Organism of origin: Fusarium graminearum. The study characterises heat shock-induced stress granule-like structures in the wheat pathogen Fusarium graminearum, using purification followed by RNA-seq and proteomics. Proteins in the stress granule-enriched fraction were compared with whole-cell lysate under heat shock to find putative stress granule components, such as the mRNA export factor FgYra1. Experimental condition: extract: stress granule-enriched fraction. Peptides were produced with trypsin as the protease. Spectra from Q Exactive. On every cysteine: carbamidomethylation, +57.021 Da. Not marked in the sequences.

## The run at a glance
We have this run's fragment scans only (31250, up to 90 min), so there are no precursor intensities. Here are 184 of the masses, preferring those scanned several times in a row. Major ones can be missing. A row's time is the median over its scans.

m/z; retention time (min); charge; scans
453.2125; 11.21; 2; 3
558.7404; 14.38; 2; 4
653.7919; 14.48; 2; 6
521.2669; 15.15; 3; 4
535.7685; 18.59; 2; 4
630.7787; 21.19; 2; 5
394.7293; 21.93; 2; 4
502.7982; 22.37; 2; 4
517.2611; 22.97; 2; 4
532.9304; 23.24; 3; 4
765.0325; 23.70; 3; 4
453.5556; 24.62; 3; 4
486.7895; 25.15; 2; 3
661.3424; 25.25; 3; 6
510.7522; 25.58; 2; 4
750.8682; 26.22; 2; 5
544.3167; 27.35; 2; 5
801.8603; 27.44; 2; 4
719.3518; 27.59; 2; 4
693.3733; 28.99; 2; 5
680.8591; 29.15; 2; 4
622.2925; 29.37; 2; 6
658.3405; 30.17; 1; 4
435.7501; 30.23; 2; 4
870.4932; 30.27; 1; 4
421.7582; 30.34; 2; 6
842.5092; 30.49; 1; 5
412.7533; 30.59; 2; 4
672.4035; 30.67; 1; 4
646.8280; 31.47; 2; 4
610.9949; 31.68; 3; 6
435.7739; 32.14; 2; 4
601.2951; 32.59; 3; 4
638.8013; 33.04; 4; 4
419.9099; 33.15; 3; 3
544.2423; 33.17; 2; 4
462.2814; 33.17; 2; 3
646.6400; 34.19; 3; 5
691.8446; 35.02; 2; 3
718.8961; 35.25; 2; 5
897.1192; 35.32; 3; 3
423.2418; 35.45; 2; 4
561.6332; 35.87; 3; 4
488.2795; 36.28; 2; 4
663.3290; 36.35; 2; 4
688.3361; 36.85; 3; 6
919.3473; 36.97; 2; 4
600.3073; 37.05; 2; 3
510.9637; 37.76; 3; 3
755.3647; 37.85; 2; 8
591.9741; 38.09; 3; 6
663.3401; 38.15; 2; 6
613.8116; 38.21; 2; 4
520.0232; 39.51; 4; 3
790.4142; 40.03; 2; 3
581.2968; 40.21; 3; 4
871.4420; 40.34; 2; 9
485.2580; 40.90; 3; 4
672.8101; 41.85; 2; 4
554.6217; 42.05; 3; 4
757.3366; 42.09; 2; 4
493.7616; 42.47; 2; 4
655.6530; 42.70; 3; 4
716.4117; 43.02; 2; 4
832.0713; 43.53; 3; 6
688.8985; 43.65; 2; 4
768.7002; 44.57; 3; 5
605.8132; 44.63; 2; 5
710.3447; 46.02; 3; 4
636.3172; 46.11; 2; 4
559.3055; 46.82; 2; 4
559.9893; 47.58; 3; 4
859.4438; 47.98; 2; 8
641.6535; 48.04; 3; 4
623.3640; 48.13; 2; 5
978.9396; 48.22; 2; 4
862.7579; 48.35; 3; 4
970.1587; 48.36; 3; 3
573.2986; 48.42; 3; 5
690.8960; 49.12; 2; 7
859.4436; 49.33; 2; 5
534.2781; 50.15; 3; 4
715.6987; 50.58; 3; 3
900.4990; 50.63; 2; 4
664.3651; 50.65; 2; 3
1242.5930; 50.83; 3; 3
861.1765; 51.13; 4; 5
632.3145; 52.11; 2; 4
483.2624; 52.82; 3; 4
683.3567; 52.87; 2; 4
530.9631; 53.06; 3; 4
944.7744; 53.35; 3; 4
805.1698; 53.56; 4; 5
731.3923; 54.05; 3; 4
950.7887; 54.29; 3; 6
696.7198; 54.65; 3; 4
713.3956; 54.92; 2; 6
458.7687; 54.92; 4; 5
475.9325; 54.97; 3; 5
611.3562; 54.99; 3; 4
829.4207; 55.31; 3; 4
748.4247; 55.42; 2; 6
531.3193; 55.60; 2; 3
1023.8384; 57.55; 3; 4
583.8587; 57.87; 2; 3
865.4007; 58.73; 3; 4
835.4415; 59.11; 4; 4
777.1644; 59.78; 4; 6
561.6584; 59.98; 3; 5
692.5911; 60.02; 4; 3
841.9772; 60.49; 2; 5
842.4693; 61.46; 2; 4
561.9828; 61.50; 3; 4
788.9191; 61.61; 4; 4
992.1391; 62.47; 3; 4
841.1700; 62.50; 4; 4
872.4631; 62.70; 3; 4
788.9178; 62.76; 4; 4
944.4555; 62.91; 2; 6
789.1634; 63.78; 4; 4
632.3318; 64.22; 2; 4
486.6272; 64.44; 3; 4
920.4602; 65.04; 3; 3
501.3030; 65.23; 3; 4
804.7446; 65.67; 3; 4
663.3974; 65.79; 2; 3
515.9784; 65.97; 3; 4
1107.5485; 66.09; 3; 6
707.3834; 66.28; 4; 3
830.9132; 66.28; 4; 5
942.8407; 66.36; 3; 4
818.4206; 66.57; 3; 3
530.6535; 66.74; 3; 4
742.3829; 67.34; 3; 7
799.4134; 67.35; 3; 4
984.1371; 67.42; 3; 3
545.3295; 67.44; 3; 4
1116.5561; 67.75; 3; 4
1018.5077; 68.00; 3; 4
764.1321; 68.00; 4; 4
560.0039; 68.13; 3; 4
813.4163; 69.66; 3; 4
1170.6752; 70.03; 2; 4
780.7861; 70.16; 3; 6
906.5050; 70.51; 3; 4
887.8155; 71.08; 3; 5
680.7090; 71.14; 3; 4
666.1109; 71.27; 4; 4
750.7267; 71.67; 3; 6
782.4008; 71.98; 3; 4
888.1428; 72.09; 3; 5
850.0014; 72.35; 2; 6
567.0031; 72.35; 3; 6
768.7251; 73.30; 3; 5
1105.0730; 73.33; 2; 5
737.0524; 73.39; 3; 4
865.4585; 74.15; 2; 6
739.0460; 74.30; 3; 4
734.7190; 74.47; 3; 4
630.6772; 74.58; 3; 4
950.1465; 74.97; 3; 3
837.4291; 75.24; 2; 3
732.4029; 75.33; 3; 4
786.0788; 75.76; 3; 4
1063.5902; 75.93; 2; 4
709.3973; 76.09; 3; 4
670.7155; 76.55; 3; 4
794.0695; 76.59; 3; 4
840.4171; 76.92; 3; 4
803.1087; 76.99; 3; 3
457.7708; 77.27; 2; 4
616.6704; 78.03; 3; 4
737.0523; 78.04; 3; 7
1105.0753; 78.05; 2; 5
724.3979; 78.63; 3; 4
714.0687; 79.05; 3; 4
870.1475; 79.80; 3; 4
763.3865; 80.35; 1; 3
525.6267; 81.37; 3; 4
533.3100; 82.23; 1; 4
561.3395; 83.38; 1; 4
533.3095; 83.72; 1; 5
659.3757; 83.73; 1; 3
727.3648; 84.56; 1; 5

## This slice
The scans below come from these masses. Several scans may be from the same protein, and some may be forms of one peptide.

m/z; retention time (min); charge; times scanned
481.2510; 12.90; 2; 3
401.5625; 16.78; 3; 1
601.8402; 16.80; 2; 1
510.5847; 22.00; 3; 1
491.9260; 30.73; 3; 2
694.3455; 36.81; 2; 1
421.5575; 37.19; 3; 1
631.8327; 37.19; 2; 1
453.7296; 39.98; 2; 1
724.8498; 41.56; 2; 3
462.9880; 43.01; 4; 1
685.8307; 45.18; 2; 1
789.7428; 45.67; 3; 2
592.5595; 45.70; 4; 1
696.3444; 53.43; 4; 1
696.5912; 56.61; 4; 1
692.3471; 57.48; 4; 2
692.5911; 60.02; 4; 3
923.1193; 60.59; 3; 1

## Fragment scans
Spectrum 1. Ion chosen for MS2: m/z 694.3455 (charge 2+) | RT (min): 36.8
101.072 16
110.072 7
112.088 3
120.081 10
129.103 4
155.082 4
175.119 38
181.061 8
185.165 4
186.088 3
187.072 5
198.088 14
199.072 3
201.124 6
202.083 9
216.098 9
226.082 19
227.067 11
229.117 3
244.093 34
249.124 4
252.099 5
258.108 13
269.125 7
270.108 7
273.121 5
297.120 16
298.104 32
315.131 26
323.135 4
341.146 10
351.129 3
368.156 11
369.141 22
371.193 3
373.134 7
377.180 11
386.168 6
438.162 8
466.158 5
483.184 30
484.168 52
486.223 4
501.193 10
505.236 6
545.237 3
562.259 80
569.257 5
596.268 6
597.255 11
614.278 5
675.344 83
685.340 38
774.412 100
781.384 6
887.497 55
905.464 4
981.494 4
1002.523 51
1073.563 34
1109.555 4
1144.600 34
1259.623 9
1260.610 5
Best hit: QDAADIVLGQSDR (99%)
Identified fragments:
774.412	y7
675.344	y6
562.259	y5
887.497	y8
484.168	b5-NH3
1002.523	y9
175.119	y1
685.340	p-H2O++
1144.600	y11
244.093	b2
1073.563	y10
298.104	b3-NH3
483.184	b5-H2O
315.131	b3
369.141	b4-NH3
226.082	b2-H2O
101.072	a1
297.120	b3-H2O
258.108	internal-DAA
368.156	b4-H2O
597.255	b6-NH3
227.067	b2-NH3
377.180	y3
501.193	b5
1259.623	y12
216.098	a2
373.134	internal-DAAD
386.168	b4
596.268	b6-H2O
505.236	y4
201.124	internal-DI-CO
273.121	y2-NH3
614.278	b6
187.072	internal-DA
371.193	internal-AADI
112.088	Imm-R-NH3
229.117	internal-DI
545.237	y5-NH3
186.088	internal-GQ

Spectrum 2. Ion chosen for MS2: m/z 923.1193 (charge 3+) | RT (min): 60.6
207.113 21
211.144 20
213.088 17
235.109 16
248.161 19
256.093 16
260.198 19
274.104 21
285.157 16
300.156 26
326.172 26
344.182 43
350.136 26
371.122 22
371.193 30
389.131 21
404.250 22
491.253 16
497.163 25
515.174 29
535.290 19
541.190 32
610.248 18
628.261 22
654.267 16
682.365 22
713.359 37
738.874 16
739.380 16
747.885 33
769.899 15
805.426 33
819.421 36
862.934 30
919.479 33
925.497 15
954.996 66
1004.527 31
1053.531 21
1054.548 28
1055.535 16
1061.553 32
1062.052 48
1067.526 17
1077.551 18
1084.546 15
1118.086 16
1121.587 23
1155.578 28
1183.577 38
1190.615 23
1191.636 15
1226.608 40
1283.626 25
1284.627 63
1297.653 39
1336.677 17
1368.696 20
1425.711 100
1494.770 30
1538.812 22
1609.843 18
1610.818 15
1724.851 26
Best hit: N[Deamidated]GTDGSLNVAIDAIGAAAAQHHFMGVTK (98%)
Identified fragments:
1425.711	y14
954.996	y19++
1062.052	y21++ 13C
1226.608	y11
1297.653	y12
713.359	y14++
819.421	y7
805.426	y16++
919.479	y18++
1061.553	y21++
1004.527	y20++
862.934	y17++
371.193	internal-AIDA
515.174	b6-H2O
1155.578	y10
300.156	internal-AID
1724.851	y17
628.261	b7-H2O
371.122	b4-H2O
1538.812	y15
404.250	y4
682.365	y6
274.104	b3
389.131	b4
1368.696	y13
535.290	y5
248.161	y2
1609.843	y16
1067.526	y9-NH3
1118.086	y22++
285.157	internal-NVA
256.093	b3-H2O
769.899	y15++
1084.546	y9

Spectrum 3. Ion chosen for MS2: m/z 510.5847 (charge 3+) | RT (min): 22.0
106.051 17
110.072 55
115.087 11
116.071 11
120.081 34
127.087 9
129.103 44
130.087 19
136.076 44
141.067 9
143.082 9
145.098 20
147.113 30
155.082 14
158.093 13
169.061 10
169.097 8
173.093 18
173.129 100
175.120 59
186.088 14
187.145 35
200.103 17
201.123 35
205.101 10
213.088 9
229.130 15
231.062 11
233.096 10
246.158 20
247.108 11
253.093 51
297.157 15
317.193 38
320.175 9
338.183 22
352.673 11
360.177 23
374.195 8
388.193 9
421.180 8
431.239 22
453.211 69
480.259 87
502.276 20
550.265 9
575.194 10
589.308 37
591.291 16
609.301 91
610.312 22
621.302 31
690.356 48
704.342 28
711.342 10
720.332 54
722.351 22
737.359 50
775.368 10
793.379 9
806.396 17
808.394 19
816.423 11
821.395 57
Best hit: SIHDPATAQEYAAR (99%)
Identified fragments:
173.129	a2
609.301	y5
480.259	y4
453.211	b4
175.120	y1
110.072	Imm-H
720.332	y6-NH3
253.093	internal-HD
737.359	y6
136.076	Imm-Y
317.193	y3
201.123	b2
621.302	b6
704.342	b7-H2O
360.177	y6-H2O++
722.351	b7
338.183	b3
145.098	internal-AT-CO
246.158	y2
808.394	y7
173.093	internal-AT
200.103	internal-AQ
591.291	y5-H2O
229.130	y2-NH3
155.082	internal-AT-H2O
158.093	y1-NH3
115.087	internal-AA-CO
352.673	b7-H2O++
775.368	b8-H2O
793.379	b8
550.265	b5
213.088	internal-DP
320.175	b3-H2O
143.082	internal-AA
388.193	b8-H2O++
169.097	internal-PA

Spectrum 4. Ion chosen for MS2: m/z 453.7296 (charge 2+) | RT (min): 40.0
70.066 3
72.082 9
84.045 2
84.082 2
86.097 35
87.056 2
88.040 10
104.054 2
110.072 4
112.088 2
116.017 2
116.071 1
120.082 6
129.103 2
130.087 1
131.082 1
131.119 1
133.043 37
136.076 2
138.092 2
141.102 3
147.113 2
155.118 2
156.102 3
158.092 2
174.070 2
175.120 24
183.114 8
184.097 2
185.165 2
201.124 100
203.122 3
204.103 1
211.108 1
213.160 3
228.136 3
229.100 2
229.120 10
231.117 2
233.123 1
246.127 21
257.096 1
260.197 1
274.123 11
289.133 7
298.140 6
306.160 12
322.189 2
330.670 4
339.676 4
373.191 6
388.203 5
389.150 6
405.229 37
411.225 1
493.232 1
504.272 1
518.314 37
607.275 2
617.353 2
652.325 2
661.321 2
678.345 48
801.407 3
Best hit: DLCIVMR (99%)
Identified fragments:
201.124	a2
678.345	y5
405.229	y3
133.043	Imm-C(cam)
518.314	y4
86.097	Imm-L/I
175.120	y1
246.127	internal-LC-CO
306.160	y2
274.123	internal-LC
229.120	b2
88.040	a1
72.082	Imm-V
289.133	y2-NH3
389.150	b3
373.191	internal-CIV
388.203	y3-NH3
339.676	y5++
213.160	internal-IV
203.122	internal-VM-CO
158.092	y1-NH3
185.165	internal-IV-CO
231.117	internal-VM
661.321	y5-NH3
112.088	Imm-R-NH3
104.054	Imm-M
211.108	b2-H2O

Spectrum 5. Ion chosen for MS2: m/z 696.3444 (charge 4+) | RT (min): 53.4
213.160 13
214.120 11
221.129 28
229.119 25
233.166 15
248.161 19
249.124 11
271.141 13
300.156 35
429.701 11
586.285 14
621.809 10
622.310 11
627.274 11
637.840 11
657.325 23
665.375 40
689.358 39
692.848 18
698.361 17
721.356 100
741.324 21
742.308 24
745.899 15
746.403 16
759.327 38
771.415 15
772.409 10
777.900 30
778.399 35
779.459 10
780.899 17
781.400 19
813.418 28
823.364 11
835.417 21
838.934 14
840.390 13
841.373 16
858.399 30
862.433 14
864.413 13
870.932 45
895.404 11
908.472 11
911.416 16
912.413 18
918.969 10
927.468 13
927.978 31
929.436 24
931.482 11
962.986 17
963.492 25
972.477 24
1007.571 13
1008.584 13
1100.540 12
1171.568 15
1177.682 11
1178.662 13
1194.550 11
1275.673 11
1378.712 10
Best hit: NGTDGSLNVAIDAIGAAAAQHHFM[Oxidation]GVTK (99%)
Identified fragments:
721.356	y14++
870.932	y17++
689.358	y14-CH4SO++
759.327	b8
300.156	internal-AID
778.399	y15++ 13C
777.900	y15++
858.399	b9
813.418	y16++
229.119	internal-ID
963.492	y19++ 13C
929.436	b10
742.308	b8-NH3
972.477	y8
657.325	y12++
741.324	b8-H2O
835.417	y7
248.161	y2
692.848	y13++
912.413	b10-NH3
962.986	y19++
698.361	y6
841.373	b9-NH3
746.403	y15-CH4SO++ 13C
911.416	b10-H2O
771.415	y7-CH4SO
745.899	y15-CH4SO++
1171.568	y10
838.934	y17-CH4SO++
586.285	y10++
840.390	b9-H2O
271.141	internal-AAQ
927.468	y18++
1100.540	y9
622.310	y11++ 13C
214.120	internal-NV
627.274	b7-H2O
908.472	y8-CH4SO
918.969	y18-NH3++
621.809	y11++

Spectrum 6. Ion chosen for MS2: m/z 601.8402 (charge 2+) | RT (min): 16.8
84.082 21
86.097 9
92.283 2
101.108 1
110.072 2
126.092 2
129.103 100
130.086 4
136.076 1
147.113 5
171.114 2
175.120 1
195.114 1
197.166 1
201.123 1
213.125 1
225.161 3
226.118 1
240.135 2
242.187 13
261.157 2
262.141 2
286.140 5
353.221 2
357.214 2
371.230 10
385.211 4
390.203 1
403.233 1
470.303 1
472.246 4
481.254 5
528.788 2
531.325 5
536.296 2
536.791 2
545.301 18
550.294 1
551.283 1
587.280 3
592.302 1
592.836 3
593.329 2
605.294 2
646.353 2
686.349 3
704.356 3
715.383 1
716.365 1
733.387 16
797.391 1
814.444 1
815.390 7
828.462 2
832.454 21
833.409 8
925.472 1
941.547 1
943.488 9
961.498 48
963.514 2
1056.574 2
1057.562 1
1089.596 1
Best hit: LKEVSDRLDK (99%)
Identified fragments:
129.103	y1-H2O
961.498	y8
832.454	y7
84.082	Imm-K-NH3
545.301	y9++
733.387	y6
242.187	b2
371.230	b3
86.097	Imm-L/I
943.488	y8-H2O
147.113	y1
531.325	y4
481.254	y8++
472.246	y8-H2O++
130.086	y1-NH3
225.161	b2-NH3
592.836	p-H2O++
593.329	p-NH3++
1056.574	b9
536.791	y9-NH3++
646.353	y5
353.221	b3-H2O
536.296	y9-H2O++
528.788	b9++
262.141	y2
357.214	y3-H2O
828.462	b7
101.108	Imm-K
1089.596	y9
715.383	y6-H2O
470.303	b4
941.547	b8
716.365	y6-NH3
814.444	y7-H2O

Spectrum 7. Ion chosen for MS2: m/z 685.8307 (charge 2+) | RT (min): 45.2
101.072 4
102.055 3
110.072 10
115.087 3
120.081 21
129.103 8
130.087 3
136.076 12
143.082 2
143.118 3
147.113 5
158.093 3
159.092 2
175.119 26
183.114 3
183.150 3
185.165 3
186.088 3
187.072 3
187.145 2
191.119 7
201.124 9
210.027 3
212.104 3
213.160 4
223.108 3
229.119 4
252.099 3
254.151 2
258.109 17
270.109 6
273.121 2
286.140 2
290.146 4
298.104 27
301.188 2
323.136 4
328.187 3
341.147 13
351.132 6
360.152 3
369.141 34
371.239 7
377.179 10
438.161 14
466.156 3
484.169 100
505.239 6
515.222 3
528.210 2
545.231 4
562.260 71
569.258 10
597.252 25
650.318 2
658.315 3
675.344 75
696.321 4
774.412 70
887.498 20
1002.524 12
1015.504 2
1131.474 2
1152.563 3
Compared with scan 1, this peptide measures about 17.03 Da lighter. The peaks in common include scan 1's y1, y3, y4, y5, y6, y7, y8 and y9. Moved by the same mass: scan 1's b3 to 298.104, b4 to 369.141, b5 to 484.169, b6 to 597.252.
Best hit: [Gln->pyro-Glu]-QDAADIVLGQSDR (99%)
Identified fragments:
484.169	b5
675.344	y6
562.260	y5
774.412	y7
369.141	b4
298.104	b3
175.119	y1
597.252	b6
887.498	y8
258.109	internal-DAA
341.147	a4
1002.524	y9
377.179	y3
569.258	a6
201.124	internal-DI-CO
505.239	y4
270.109	a3
351.132	b4-H2O
229.119	internal-DI
545.231	y5-NH3
213.160	internal-IV
696.321	b7
290.146	y2
101.072	Imm-Q
658.315	y6-NH3
360.152	y3-NH3
185.165	internal-IV-CO
158.093	y1-NH3
187.072	internal-DA
115.087	internal-AA-CO
466.156	b5-H2O
328.187	internal-DIV
186.088	internal-GQ
143.082	internal-AA
273.121	y2-NH3

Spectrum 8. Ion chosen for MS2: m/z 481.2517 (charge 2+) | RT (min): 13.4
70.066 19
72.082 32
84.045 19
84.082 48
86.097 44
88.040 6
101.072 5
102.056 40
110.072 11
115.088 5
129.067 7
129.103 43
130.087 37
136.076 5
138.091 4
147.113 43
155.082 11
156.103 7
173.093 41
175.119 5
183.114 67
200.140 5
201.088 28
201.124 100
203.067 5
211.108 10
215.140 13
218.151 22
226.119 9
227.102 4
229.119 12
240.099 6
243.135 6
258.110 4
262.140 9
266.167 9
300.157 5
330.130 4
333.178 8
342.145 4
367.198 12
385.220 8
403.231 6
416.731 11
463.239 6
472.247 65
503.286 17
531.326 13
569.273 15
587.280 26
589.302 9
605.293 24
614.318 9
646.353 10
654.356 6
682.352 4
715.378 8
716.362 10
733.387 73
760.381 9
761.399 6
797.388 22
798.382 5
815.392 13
Against scan 6, the neutral mass is about 241.18 Da lighter. Recurring here: that scan's y1, y2, y4, y5 and y6. Moved by the same mass: scan 6's b4 to 229.119 (b2 here), b7 to 587.280 (b5 here), b9 to 815.392 (b7 here).
Best hit: EVSDRLDK (99%)
Identified fragments:
201.124	a2
733.387	y6
472.247	p-H2O++
84.082	Imm-K-NH3
86.097	Imm-L/I
147.113	y1
129.103	y1-H2O
102.056	a1
130.087	y1-NH3
72.082	Imm-V
587.280	b5
797.388	b7-H2O
84.045	Imm-E-H2O
569.273	b5-H2O
815.392	b7
531.326	y4
367.198	y6++
229.119	b2
416.731	y7++
646.353	y5
211.108	b2-H2O
716.362	y6-NH3
266.167	y4++
262.140	y2
715.378	y6-H2O
385.220	internal-DRL
88.040	Imm-D
203.067	internal-SD
682.352	b6-H2O

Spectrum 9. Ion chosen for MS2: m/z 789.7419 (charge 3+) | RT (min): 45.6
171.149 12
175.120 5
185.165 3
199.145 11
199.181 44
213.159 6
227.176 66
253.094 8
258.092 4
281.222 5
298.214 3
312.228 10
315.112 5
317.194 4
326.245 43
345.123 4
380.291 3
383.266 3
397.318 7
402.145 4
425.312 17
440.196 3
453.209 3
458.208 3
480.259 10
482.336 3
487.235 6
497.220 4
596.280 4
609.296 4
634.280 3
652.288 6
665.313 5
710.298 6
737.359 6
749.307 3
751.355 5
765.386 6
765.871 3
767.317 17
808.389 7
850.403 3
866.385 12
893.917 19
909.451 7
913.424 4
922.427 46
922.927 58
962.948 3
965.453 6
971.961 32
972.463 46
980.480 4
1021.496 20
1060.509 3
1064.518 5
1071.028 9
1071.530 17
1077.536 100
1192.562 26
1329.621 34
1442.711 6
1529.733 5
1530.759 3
Relative to scan 3, this peptide measures about 837.47 Da heavier. The peaks in common include scan 3's y1, y3, y4, y5, y6 and y7.
Best hit: LLVVVGPCSIHDPATAQEYAAR (99%)
Identified fragments:
1077.536	y10
227.176	b2
922.927	y17++ 13C
972.463	y18++ 13C
922.427	y17++
199.181	a2
326.245	b3
1329.621	y12
971.961	y18++
1192.562	y11
1021.496	y19++
893.917	y16++
1071.530	y20++ 13C
425.312	b4
171.149	internal-VV-CO
199.145	internal-VV
480.259	y4
312.228	internal-LVV
1071.028	y20++
253.094	internal-HD
808.389	y7
397.318	a4
909.451	y8
710.298	internal-PCSIHD
1442.711	y13
213.159	internal-LV
737.359	y6
1529.733	y14
665.313	y12++
315.112	internal-GPC
175.120	y1
913.424	y17-H2O++
402.145	internal-GPCS
258.092	internal-PC
609.296	y5
317.194	y3
345.123	internal-PCS
980.480	y9
453.209	internal-SIHD
1060.509	y10-NH3
962.948	y18-H2O++
185.165	internal-LV-CO
458.208	internal-PCSI
298.214	internal-VVV

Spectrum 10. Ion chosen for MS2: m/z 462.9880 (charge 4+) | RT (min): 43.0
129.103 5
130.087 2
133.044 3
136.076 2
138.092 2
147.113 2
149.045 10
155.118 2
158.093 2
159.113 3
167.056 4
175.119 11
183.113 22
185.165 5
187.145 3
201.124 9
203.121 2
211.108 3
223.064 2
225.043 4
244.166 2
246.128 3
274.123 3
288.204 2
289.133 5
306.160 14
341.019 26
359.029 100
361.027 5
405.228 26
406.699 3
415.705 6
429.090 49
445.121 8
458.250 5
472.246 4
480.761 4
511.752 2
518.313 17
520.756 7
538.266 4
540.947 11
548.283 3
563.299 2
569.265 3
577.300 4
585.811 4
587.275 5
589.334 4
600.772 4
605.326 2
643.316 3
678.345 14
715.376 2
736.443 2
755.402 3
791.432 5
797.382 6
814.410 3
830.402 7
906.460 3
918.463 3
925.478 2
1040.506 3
Compared with scan 4, the neutral mass is about 942.48 Da heavier. Shared peaks include that scan's y1, y2, y3, y4 and y5.
Best hit: EVSDRLDKDLCIVMR (99%)
Identified fragments:
405.228	y3
518.313	y4
306.160	y2
678.345	y5
540.947	y13+++
175.119	y1
201.124	a2
520.756	b9-H2O++
797.382	b7-H2O
587.275	b5
791.432	y6
289.133	y2-NH3
577.300	b10-H2O++
472.246	b8++
569.265	b5-H2O
1040.506	b9-H2O
133.044	Imm-C(cam)
906.460	y7
211.108	b2-H2O
203.121	y3++
925.478	b8-H2O
158.093	y1-NH3

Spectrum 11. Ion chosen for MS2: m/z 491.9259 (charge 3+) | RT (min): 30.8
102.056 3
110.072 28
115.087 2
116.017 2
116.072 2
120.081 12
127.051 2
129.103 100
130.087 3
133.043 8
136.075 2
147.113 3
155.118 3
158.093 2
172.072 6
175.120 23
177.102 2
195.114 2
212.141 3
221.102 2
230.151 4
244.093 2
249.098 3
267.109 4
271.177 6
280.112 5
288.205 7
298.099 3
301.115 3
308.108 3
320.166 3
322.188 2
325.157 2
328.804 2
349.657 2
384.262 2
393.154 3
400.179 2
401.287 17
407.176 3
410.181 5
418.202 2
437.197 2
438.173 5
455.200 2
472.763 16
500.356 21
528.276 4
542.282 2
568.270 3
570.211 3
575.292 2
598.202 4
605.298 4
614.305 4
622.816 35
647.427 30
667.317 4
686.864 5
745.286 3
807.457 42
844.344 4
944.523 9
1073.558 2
Best hit: TKGNEHCFVILR (99%)
Identified fragments:
807.457	y6
622.816	y10++
647.427	y5
110.072	Imm-H
175.120	y1
500.356	y4
401.287	y3
472.763	y7++
120.081	Imm-F
944.523	y7
133.043	Imm-C(cam)
288.205	y2
271.177	y2-NH3
172.072	internal-GN
438.173	internal-GNEH
280.112	internal-CF-CO
686.864	y11++
667.317	b6
528.276	y8-H2O++
614.305	y10-NH3++
230.151	b2
267.109	internal-EH
407.176	internal-CFV
102.056	Imm-E
249.098	internal-EH-H2O
298.099	internal-HC
301.115	internal-GNE
212.141	b2-H2O
308.108	internal-CF
1073.558	y8
325.157	b6-H2O++
244.093	internal-NE
158.093	y1-NH3
384.262	y3-NH3

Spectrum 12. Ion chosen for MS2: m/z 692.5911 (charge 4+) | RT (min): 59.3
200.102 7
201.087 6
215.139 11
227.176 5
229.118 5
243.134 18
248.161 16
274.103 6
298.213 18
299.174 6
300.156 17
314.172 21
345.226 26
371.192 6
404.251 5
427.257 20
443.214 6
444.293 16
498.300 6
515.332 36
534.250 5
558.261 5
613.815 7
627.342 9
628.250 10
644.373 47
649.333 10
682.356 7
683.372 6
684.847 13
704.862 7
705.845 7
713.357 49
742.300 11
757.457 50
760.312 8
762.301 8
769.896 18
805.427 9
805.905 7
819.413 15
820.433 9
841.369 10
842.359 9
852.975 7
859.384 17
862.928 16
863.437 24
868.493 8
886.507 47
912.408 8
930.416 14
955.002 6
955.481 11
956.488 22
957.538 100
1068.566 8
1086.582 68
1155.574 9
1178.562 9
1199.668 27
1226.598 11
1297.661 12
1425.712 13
Same neutral mass as scan 2, at another charge. Shared peaks include that scan's y11, y12, y14, y14++, y15++, y16++, y17++ and y19++.
Best hit: N[Deamidated]GTDGSLNVAIDAIGAAAAQHHFMGVTK (95%)
Identified fragments:
713.357	y14++
863.437	y17++ 13C
956.488	y8
769.896	y15++
859.384	b9
300.156	internal-AID
248.161	y2
862.928	y17++
819.413	y7
930.416	b10
1425.712	y14
684.847	y13++
1297.661	y12
1226.598	y11
742.300	b8-H2O
628.250	b7-H2O
649.333	y12++
841.369	b9-H2O
1155.574	y10
805.427	y16++
842.359	b9-NH3
912.408	b10-H2O
760.312	b8
613.815	y11++
682.356	y6
200.102	internal-GAA
955.002	y19++
274.103	b3
371.192	internal-AIDA
404.251	y4
534.250	y9-NH3++

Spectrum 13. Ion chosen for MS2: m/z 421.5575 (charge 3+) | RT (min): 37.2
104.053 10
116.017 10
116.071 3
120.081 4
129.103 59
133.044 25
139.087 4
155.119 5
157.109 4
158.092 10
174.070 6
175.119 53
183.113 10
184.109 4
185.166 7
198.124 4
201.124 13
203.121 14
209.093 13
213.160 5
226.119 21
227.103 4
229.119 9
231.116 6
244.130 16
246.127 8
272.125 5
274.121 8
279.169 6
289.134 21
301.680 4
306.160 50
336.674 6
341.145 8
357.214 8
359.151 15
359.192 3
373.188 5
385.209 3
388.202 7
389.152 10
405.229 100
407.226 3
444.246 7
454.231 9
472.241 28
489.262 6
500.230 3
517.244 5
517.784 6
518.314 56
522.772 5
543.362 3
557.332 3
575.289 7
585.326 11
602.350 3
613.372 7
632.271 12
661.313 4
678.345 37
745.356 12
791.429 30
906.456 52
Compared with scan 4, this peptide measures about 356.21 Da heavier. The peaks in common include that scan's y1, y2, y3, y4 and y5. Shifted by that mass, divided by the ion's charge: that scan's b2 to 585.326 (b5 here), b3 to 745.356 (b6 here), y5++ to 517.784 (y8++ here).
Best hit: LDKDLCIVMR (99%)
Identified fragments:
405.229	y3
518.314	y4
175.119	y1
906.456	y7
306.160	y2
678.345	y5
791.429	y6
472.241	b4
133.044	Imm-C(cam)
289.134	y2-NH3
244.130	internal-DK
203.121	internal-VM-CO
201.124	a2
745.356	b6
585.326	b5
104.053	Imm-M
389.152	internal-DLC
158.092	y1-NH3
454.231	b4-H2O
229.119	b2
357.214	b3
274.121	internal-LC
246.127	internal-LC-CO
444.246	a4
388.202	y3-NH3
185.166	internal-IV-CO
575.289	y9++
517.784	y8++
231.116	internal-VM
517.244	internal-KDLC
213.160	internal-IV
661.313	y5-NH3
157.109	y1-H2O
557.332	a5

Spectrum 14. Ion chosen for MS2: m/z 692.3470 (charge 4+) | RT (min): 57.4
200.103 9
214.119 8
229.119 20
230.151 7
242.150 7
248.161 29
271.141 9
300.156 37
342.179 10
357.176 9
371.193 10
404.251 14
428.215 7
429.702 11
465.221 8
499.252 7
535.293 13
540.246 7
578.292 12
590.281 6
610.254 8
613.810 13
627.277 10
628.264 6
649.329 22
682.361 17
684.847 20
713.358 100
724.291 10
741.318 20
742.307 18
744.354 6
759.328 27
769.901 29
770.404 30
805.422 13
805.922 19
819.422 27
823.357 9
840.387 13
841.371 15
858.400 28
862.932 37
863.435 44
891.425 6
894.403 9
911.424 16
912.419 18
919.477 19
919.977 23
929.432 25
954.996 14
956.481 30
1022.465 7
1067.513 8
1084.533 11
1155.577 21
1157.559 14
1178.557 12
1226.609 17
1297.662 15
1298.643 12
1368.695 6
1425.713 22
Compared with scan 12, the neutral mass is about 0.98 Da lighter. Recurring here: scan 12's y12++, y13++, y14, y14++, y15++, y16++, y17++ and y19++. Shifted by that mass: that scan's b8 to 759.328, b9 to 858.400, b10 to 929.432.
Best hit: NGTDGSLNVAIDAIGAAAAQHHFMGVTK (99%)
Identified fragments:
713.358	y14++
863.435	y17++ 13C
300.156	internal-AID
862.932	y17++
770.404	y15++ 13C
956.481	y8
248.161	y2
769.901	y15++
858.400	b9
819.422	y7
759.328	b8
929.432	b10
919.977	y18++ 13C
649.329	y12++
1425.713	y14
1155.577	y10
741.318	b8-H2O
229.119	internal-ID
684.847	y13++
805.922	y16++ 13C
919.477	y18++
742.307	b8-NH3
1226.609	y11
682.361	y6
911.424	b10-H2O
841.371	b9-NH3
1297.662	y12
954.996	y19++
404.251	y4
535.293	y5
805.422	y16++
613.810	y11++
840.387	b9-H2O
578.292	y10++
1084.533	y9
342.179	internal-AAAQ
371.193	internal-AIDA
627.277	b7-H2O
271.141	internal-AAQ
200.103	internal-AQ
357.176	internal-DAIG
214.119	internal-NV
1067.513	y9-NH3
242.150	internal-AIG
230.151	y2-H2O
628.264	b7-NH3
1368.695	y13

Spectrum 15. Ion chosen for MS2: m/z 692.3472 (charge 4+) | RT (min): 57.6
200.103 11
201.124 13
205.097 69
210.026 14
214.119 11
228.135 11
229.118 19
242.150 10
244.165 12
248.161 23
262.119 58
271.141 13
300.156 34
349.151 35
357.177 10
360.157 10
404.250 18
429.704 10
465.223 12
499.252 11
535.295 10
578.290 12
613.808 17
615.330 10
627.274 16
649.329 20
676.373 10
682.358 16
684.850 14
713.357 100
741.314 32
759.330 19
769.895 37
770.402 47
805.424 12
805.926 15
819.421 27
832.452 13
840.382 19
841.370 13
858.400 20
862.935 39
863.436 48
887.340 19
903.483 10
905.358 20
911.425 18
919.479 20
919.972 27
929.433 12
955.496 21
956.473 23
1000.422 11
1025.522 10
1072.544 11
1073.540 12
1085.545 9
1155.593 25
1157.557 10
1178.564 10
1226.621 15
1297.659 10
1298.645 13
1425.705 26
The same precursor as scan 14 and at about the same time. Shared peaks include scan 14's y12++, y13++, y14, y14++, y15++, y16++, y17++ and y18++.
Best hit: NGTDGSLNVAIDAIGAAAAQHHFMGVTK (99%)
Identified fragments:
713.357	y14++
863.436	y17++ 13C
770.402	y15++ 13C
862.935	y17++
769.895	y15++
300.156	internal-AID
741.314	b8-H2O
819.421	y7
1425.705	y14
1155.593	y10
956.473	y8
248.161	y2
919.479	y18++
858.400	b9
649.329	y12++
840.382	b9-H2O
759.330	b8
229.118	internal-ID
404.250	y4
911.425	b10-H2O
613.808	y11++
682.358	y6
627.274	b7-H2O
1226.621	y11
805.926	y16++ 13C
684.850	y13++
271.141	internal-AAQ
841.370	b9-NH3
201.124	internal-SL
805.424	y16++
578.290	y10++
929.433	b10
200.103	internal-AQ
214.119	internal-NV
228.135	internal-LN
357.177	internal-DAIG
535.295	y5
1297.659	y12
242.150	internal-AIG
1157.557	b12

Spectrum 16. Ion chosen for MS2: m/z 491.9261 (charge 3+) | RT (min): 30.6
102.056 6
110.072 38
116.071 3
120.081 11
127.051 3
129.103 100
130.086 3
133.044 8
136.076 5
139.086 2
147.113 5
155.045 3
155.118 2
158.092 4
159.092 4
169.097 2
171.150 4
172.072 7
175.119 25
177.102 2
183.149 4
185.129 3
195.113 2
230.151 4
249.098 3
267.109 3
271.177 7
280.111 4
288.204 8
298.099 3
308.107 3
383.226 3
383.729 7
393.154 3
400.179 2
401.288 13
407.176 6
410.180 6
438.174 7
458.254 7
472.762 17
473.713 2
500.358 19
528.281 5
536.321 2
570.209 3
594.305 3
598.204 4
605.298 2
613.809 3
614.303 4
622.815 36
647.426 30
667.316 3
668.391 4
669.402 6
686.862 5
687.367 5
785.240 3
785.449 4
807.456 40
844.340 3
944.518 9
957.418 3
Same precursor as scan 11 and at about the same time. Recurring here: that scan's y3, y4, y5, y6, y7, y7++, y10++ and y11++.
Best hit: TKGNEHCFVILR (99%)
Identified fragments:
807.456	y6
110.072	Imm-H
622.815	y10++
647.426	y5
175.119	y1
500.358	y4
472.762	y7++
401.288	y3
120.081	Imm-F
944.518	y7
133.044	Imm-C(cam)
288.204	y2
438.174	internal-GNEH
172.072	internal-GN
271.177	y2-NH3
102.056	Imm-E
407.176	internal-CFV
528.281	y8-H2O++
687.367	y11++ 13C
686.862	y11++
614.303	y10-NH3++
158.092	y1-NH3
230.151	b2
280.111	internal-CF-CO
298.099	internal-HC
267.109	internal-EH
594.305	y9++
308.107	internal-CF
613.809	y10-H2O++
249.098	internal-EH-H2O
667.316	b6

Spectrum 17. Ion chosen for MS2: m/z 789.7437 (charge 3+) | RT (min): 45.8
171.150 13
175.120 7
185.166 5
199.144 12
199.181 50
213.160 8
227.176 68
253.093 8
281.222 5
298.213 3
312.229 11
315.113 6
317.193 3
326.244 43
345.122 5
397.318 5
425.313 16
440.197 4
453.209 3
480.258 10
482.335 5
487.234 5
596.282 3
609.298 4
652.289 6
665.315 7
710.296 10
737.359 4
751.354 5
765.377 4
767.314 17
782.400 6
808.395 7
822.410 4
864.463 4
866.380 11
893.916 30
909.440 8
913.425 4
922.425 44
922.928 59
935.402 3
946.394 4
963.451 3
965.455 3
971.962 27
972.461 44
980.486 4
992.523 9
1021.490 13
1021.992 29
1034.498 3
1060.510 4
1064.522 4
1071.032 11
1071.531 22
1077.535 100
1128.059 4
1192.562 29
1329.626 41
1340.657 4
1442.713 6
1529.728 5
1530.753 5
The same precursor as scan 9 and at about the same time. Recurring here: that scan's y12++, y13, y14, y16++, y17++, y18++, y19++ and y20++.
Best hit: LLVVVGPCSIHDPATAQEYAAR (99%)
Identified fragments:
1077.535	y10
227.176	b2
922.928	y17++ 13C
199.181	a2
922.425	y17++
972.461	y18++ 13C
326.244	b3
1329.626	y12
893.916	y16++
1192.562	y11
1021.992	y19++ 13C
971.962	y18++
1071.531	y20++ 13C
425.313	b4
1021.490	y19++
171.150	internal-VV-CO
199.144	internal-VV
1071.032	y20++
312.229	internal-LVV
480.258	y4
710.296	internal-PCSIHD
909.440	y8
213.160	internal-LV
253.093	internal-HD
808.395	y7
175.120	y1
665.315	y12++
1442.713	y13
315.113	internal-GPC
397.318	a4
345.122	internal-PCS
1529.728	y14
185.166	internal-LV-CO
980.486	y9
765.377	y14++
913.425	y17-H2O++
1060.510	y10-NH3
609.298	y5
737.359	y6
963.451	y9-NH3
317.193	y3
453.209	internal-SIHD
298.213	internal-VVV

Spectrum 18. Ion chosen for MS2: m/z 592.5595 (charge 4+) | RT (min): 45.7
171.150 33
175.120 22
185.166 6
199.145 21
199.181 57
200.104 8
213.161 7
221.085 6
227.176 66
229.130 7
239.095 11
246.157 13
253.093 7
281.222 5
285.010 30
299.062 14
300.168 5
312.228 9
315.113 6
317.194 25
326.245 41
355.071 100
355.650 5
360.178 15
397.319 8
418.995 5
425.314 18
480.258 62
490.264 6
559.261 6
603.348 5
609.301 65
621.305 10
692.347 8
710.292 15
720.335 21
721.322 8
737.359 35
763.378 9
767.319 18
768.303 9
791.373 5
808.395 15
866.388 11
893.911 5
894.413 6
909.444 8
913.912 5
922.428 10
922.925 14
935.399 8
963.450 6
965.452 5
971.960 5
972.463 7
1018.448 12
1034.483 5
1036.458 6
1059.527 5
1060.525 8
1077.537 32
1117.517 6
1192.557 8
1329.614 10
Same neutral mass as scan 17, in a different charge state and at about the same time. The peaks in common include that scan's y7, y8, y10, y11, y12, y16++, y17++ and y18++.
Best hit: LLVVVGPCSIHDPATAQEYAAR (99%)
Identified fragments:
227.176	b2
609.301	y5
480.258	y4
199.181	a2
326.245	b3
737.359	y6
171.150	internal-VV-CO
1077.537	y10
317.194	y3
175.120	y1
199.145	internal-VV
720.335	y6-NH3
425.314	b4
710.292	internal-PCSIHD
360.178	y6-H2O++
808.395	y7
922.925	y17++ 13C
246.157	y2
922.428	y17++
1329.614	y12
312.228	internal-LVV
397.319	a4
909.444	y8
1192.557	y11
200.104	internal-AQ
253.093	internal-HD
972.463	y18++ 13C
213.161	internal-LV
229.130	y2-NH3
963.450	y9-NH3
315.113	internal-GPC
185.166	internal-LV-CO
894.413	y16++ 13C
791.373	y7-NH3
1059.527	y10-H2O
913.912	y17-NH3++
971.960	y18++
300.168	y3-NH3
893.911	y16++

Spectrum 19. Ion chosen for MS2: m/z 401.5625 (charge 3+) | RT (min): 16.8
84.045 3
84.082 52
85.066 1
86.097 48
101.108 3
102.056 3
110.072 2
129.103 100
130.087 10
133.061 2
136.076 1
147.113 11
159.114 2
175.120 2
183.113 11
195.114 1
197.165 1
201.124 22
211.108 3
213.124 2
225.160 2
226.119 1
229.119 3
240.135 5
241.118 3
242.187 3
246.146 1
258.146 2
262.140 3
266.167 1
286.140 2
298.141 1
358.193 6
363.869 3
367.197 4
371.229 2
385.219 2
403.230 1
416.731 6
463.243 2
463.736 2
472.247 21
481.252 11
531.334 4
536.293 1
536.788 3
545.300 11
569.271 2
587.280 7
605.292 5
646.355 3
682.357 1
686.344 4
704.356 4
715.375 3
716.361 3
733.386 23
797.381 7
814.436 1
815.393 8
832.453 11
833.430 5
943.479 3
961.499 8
The same neutral mass as scan 6, at another charge and at about the same time. Recurring here: that scan's y1, y2, y5, y6, y7, y8, y8++ and y9++.
Best hit: LKEVSDRLDK (99%)
Identified fragments:
129.103	y1-H2O
84.082	Imm-K-NH3
86.097	Imm-L/I
733.386	y6
201.124	internal-EV-CO
472.247	y8-H2O++
481.252	y8++
832.453	y7
545.300	y9++
147.113	y1
130.087	y1-NH3
961.499	y8
416.731	y7++
240.135	internal-KE-H2O
367.197	y6++
715.375	y6-H2O
536.788	y9-NH3++
229.119	internal-EV
262.140	y2
211.108	internal-EV-H2O
646.355	y5
84.045	Imm-E-H2O
102.056	Imm-E
101.108	Imm-K
716.361	y6-NH3
943.479	y8-H2O
242.187	b2
363.869	y9+++
385.219	internal-DRL
258.146	internal-KE
225.160	b2-NH3
371.229	b3
536.293	y9-H2O++
266.167	y4++

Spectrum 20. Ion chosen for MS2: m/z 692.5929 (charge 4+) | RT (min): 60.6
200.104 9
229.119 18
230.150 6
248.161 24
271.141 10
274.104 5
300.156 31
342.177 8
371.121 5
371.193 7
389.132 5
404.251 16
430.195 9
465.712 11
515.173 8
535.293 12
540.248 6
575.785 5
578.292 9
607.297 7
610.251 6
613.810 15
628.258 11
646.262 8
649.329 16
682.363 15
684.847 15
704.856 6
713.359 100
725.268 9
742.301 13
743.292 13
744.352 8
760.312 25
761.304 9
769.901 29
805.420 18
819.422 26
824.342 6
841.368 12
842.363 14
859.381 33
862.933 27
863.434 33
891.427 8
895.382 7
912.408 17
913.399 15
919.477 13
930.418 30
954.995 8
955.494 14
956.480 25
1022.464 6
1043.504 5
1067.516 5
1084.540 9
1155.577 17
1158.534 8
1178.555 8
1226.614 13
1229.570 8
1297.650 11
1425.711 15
The same neutral mass as scan 2, at another charge and at about the same time. The peaks in common include scan 2's y12, y14, y14++, y15++, y16++, y17++, y18++ and y19++.
Best hit: N[Deamidated]GTDGSLNVAIDAIGAAAAQHHFMGVTK (95%)
Identified fragments:
713.359	y14++
863.434	y17++ 13C
859.381	b9
300.156	internal-AID
930.418	b10
769.901	y15++
862.933	y17++
819.422	y7
956.480	y8
760.312	b8
248.161	y2
805.420	y16++
229.119	internal-ID
1155.577	y10
912.408	b10-H2O
649.329	y12++
404.251	y4
684.847	y13++
682.363	y6
1425.711	y14
913.399	b10-NH3
613.810	y11++
955.494	y19++ 13C
842.363	b9-NH3
919.477	y18++
743.292	b8-NH3
742.301	b8-H2O
1226.614	y11
841.368	b9-H2O
535.293	y5
628.258	b7-H2O
1297.650	y12
271.141	internal-AAQ
1084.540	y9
200.104	internal-AQ
578.292	y10++
515.173	b6-H2O
954.995	y19++
1158.534	b12
342.177	internal-AAAQ
1229.570	b13
371.193	internal-AIDA
230.150	y2-H2O
389.132	b4
1043.504	b11
1067.516	y9-NH3
274.104	b3
371.121	b4-H2O

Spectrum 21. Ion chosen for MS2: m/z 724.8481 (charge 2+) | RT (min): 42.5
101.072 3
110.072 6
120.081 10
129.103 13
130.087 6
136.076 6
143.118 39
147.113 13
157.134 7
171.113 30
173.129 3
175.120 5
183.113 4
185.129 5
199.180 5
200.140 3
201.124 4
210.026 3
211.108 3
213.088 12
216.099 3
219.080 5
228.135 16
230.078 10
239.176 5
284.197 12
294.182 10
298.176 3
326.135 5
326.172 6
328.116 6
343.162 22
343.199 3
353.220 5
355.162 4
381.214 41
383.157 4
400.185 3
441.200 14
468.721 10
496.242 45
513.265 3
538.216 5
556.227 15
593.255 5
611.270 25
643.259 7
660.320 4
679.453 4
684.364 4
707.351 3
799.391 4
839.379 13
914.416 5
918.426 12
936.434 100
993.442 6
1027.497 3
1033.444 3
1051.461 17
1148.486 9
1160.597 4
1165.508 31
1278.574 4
Best hit: GLINDPDIDN[Deamidated]SFK (99%)
Identified fragments:
936.434	y8
496.242	y4
381.214	y3
143.118	a2
1165.508	y10
171.113	b2
611.270	y5
343.162	internal-IND
1051.461	y9
228.135	internal-IN
556.227	internal-PDIDN[Deamidated]
441.200	internal-DPDI
839.379	y7
129.103	y1-H2O
147.113	y1
284.197	b3
213.088	internal-DP
918.426	y8-H2O
468.721	y8++
230.078	internal-ND
294.182	y2
120.081	Imm-F
1148.486	y10-NH3
643.259	internal-PDIDN[Deamidated]S
328.116	internal-DPD
130.087	y1-NH3
326.172	internal-PDI
593.255	y5-H2O
1033.444	y9-H2O
200.140	internal-IN-CO
513.265	b5

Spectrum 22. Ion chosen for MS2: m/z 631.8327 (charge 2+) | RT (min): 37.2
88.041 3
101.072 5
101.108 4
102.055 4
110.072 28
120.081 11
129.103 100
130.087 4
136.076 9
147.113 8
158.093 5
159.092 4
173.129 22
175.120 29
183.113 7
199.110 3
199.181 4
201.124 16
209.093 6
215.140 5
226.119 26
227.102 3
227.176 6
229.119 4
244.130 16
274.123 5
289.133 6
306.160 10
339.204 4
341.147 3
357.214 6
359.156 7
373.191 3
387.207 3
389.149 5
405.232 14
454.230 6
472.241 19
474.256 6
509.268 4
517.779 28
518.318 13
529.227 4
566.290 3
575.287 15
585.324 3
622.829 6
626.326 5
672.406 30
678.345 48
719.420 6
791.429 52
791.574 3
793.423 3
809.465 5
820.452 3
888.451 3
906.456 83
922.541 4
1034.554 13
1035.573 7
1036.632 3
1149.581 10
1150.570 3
Same neutral mass as scan 13, in a different charge state and at about the same time. Recurring here: that scan's y2, y3, y4, y5, y6, y7, y8++ and y9++.
Best hit: LDKDLCIVMR (99%)
Identified fragments:
906.456	y7
791.429	y6
678.345	y5
175.120	y1
517.779	y8++
472.241	b4
244.130	internal-DK
201.124	a2
575.287	y9++
405.232	y3
1034.554	y8
518.318	y4
1149.581	y9
306.160	y2
359.156	internal-DKD
454.230	b4-H2O
622.829	p-H2O++
357.214	b3
289.133	y2-NH3
158.093	y1-NH3
389.149	internal-DLC
274.123	internal-LC
229.119	b2
101.108	Imm-K
509.268	y8-NH3++
339.204	b3-H2O
585.324	b5
566.290	y9-H2O++
888.451	y7-H2O
88.041	Imm-D
373.191	internal-CIV
387.207	internal-LCI

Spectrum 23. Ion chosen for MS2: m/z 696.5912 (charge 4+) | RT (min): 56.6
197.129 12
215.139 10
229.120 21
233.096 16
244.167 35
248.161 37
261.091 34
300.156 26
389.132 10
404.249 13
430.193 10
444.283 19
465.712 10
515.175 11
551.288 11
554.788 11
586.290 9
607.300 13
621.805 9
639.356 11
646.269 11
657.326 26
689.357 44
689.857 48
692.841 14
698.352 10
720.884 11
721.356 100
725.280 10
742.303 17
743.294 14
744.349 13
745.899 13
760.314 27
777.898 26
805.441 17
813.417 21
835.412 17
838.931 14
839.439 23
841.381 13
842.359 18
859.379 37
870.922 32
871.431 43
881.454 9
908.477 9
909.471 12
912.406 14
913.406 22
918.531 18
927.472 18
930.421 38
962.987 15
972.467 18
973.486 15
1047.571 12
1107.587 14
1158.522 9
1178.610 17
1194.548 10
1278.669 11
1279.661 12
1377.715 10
Compared with scan 5, this peptide measures about 0.99 Da heavier. Recurring here: scan 5's y12++, y13++, y14++, y15++, y16++, y17++, y18++ and y19++. Shifted by that mass: scan 5's b8 to 760.314, b9 to 859.379, b10 to 930.421.
Best hit: N[Deamidated]GTDGSLNVAIDAIGAAAAQHHFM[Oxidation]GVTK (98%)
Identified fragments:
721.356	y14++
689.857	y14-CH4SO++ 13C
689.357	y14-CH4SO++
871.431	y17++ 13C
930.421	b10
248.161	y2
859.379	b9
870.922	y17++
760.314	b8
777.898	y15++
300.156	internal-AID
657.326	y12++
839.439	y17-CH4SO++ 13C
913.406	b10-NH3
229.120	internal-ID
813.417	y16++
842.359	b9-NH3
972.467	y8
927.472	y18++
835.412	y7
742.303	b8-H2O
1178.610	y11-CH4SO
962.987	y19++
692.841	y13++
912.406	b10-H2O
743.294	b8-NH3
838.931	y17-CH4SO++
745.899	y15-CH4SO++
841.381	b9-H2O
404.249	y4
646.269	b7
515.175	b6-H2O
551.288	y5
698.352	y6
389.132	b4
586.290	y10++
908.477	y8-CH4SO
1158.522	b12
621.805	y11++

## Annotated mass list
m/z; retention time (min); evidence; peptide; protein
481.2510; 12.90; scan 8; EVSDRLDK; Phospho-2-dehydro-3-deoxyheptonate aldolase (A0A4E9D1C3)
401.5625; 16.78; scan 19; LKEVSDRLDK; Phospho-2-dehydro-3-deoxyheptonate aldolase (A0A4E9D1C3)
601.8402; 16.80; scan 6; LKEVSDRLDK; Phospho-2-dehydro-3-deoxyheptonate aldolase (A0A4E9D1C3)
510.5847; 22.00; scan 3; SIHDPATAQEYAAR; Phospho-2-dehydro-3-deoxyheptonate aldolase (A0A4E9D1C3)
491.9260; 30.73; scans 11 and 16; TKGNEHCFVILR; Phospho-2-dehydro-3-deoxyheptonate aldolase (A0A4E9D1C3)
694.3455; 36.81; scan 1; QDAADIVLGQSDR; Phospho-2-dehydro-3-deoxyheptonate aldolase (A0A4E9D1C3)
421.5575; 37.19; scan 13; LDKDLCIVMR; Phospho-2-dehydro-3-deoxyheptonate aldolase (A0A4E9D1C3)
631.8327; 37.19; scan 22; LDKDLCIVMR; Phospho-2-dehydro-3-deoxyheptonate aldolase (A0A4E9D1C3)
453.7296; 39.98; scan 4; DLCIVMR; Phospho-2-dehydro-3-deoxyheptonate aldolase (A0A4E9D1C3)
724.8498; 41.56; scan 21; GLINDPDIDN[Deamidated]SFK; Phospho-2-dehydro-3-deoxyheptonate aldolase (A0A4E9D1C3)
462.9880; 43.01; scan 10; EVSDRLDKDLCIVMR; Phospho-2-dehydro-3-deoxyheptonate aldolase (A0A4E9D1C3)
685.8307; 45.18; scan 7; [Gln->pyro-Glu]-QDAADIVLGQSDR; Phospho-2-dehydro-3-deoxyheptonate aldolase (A0A4E9D1C3)
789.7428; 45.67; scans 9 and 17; LLVVVGPCSIHDPATAQEYAAR; Phospho-2-dehydro-3-deoxyheptonate aldolase (A0A4E9D1C3)
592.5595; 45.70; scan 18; LLVVVGPCSIHDPATAQEYAAR; Phospho-2-dehydro-3-deoxyheptonate aldolase (A0A4E9D1C3)
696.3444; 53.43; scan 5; NGTDGSLNVAIDAIGAAAAQHHFM[Oxidation]GVTK; Phospho-2-dehydro-3-deoxyheptonate aldolase (A0A4E9D1C3)
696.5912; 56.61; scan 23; N[Deamidated]GTDGSLNVAIDAIGAAAAQHHFM[Oxidation]GVTK; Phospho-2-dehydro-3-deoxyheptonate aldolase (A0A4E9D1C3)
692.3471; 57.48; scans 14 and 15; NGTDGSLNVAIDAIGAAAAQHHFMGVTK; Phospho-2-dehydro-3-deoxyheptonate aldolase (A0A4E9D1C3)
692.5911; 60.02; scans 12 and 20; N[Deamidated]GTDGSLNVAIDAIGAAAAQHHFMGVTK; Phospho-2-dehydro-3-deoxyheptonate aldolase (A0A4E9D1C3)
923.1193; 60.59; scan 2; N[Deamidated]GTDGSLNVAIDAIGAAAAQHHFMGVTK; Phospho-2-dehydro-3-deoxyheptonate aldolase (A0A4E9D1C3)

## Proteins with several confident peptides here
- Scans 1, 2, 3, 4, 5, 6, 7, 8, 9, 10, 11, 12, 13, 14, 15, 16, 17, 18, 19, 20, 21, 22 and 23: 11 peptides of Phospho-2-dehydro-3-deoxyheptonate aldolase (FUG_LOCUS829, A0A4E9D1C3, Gibberella zeae). These scans cover residues 42-93, 107-119, 188-215 and 224-235 of its 358 residues.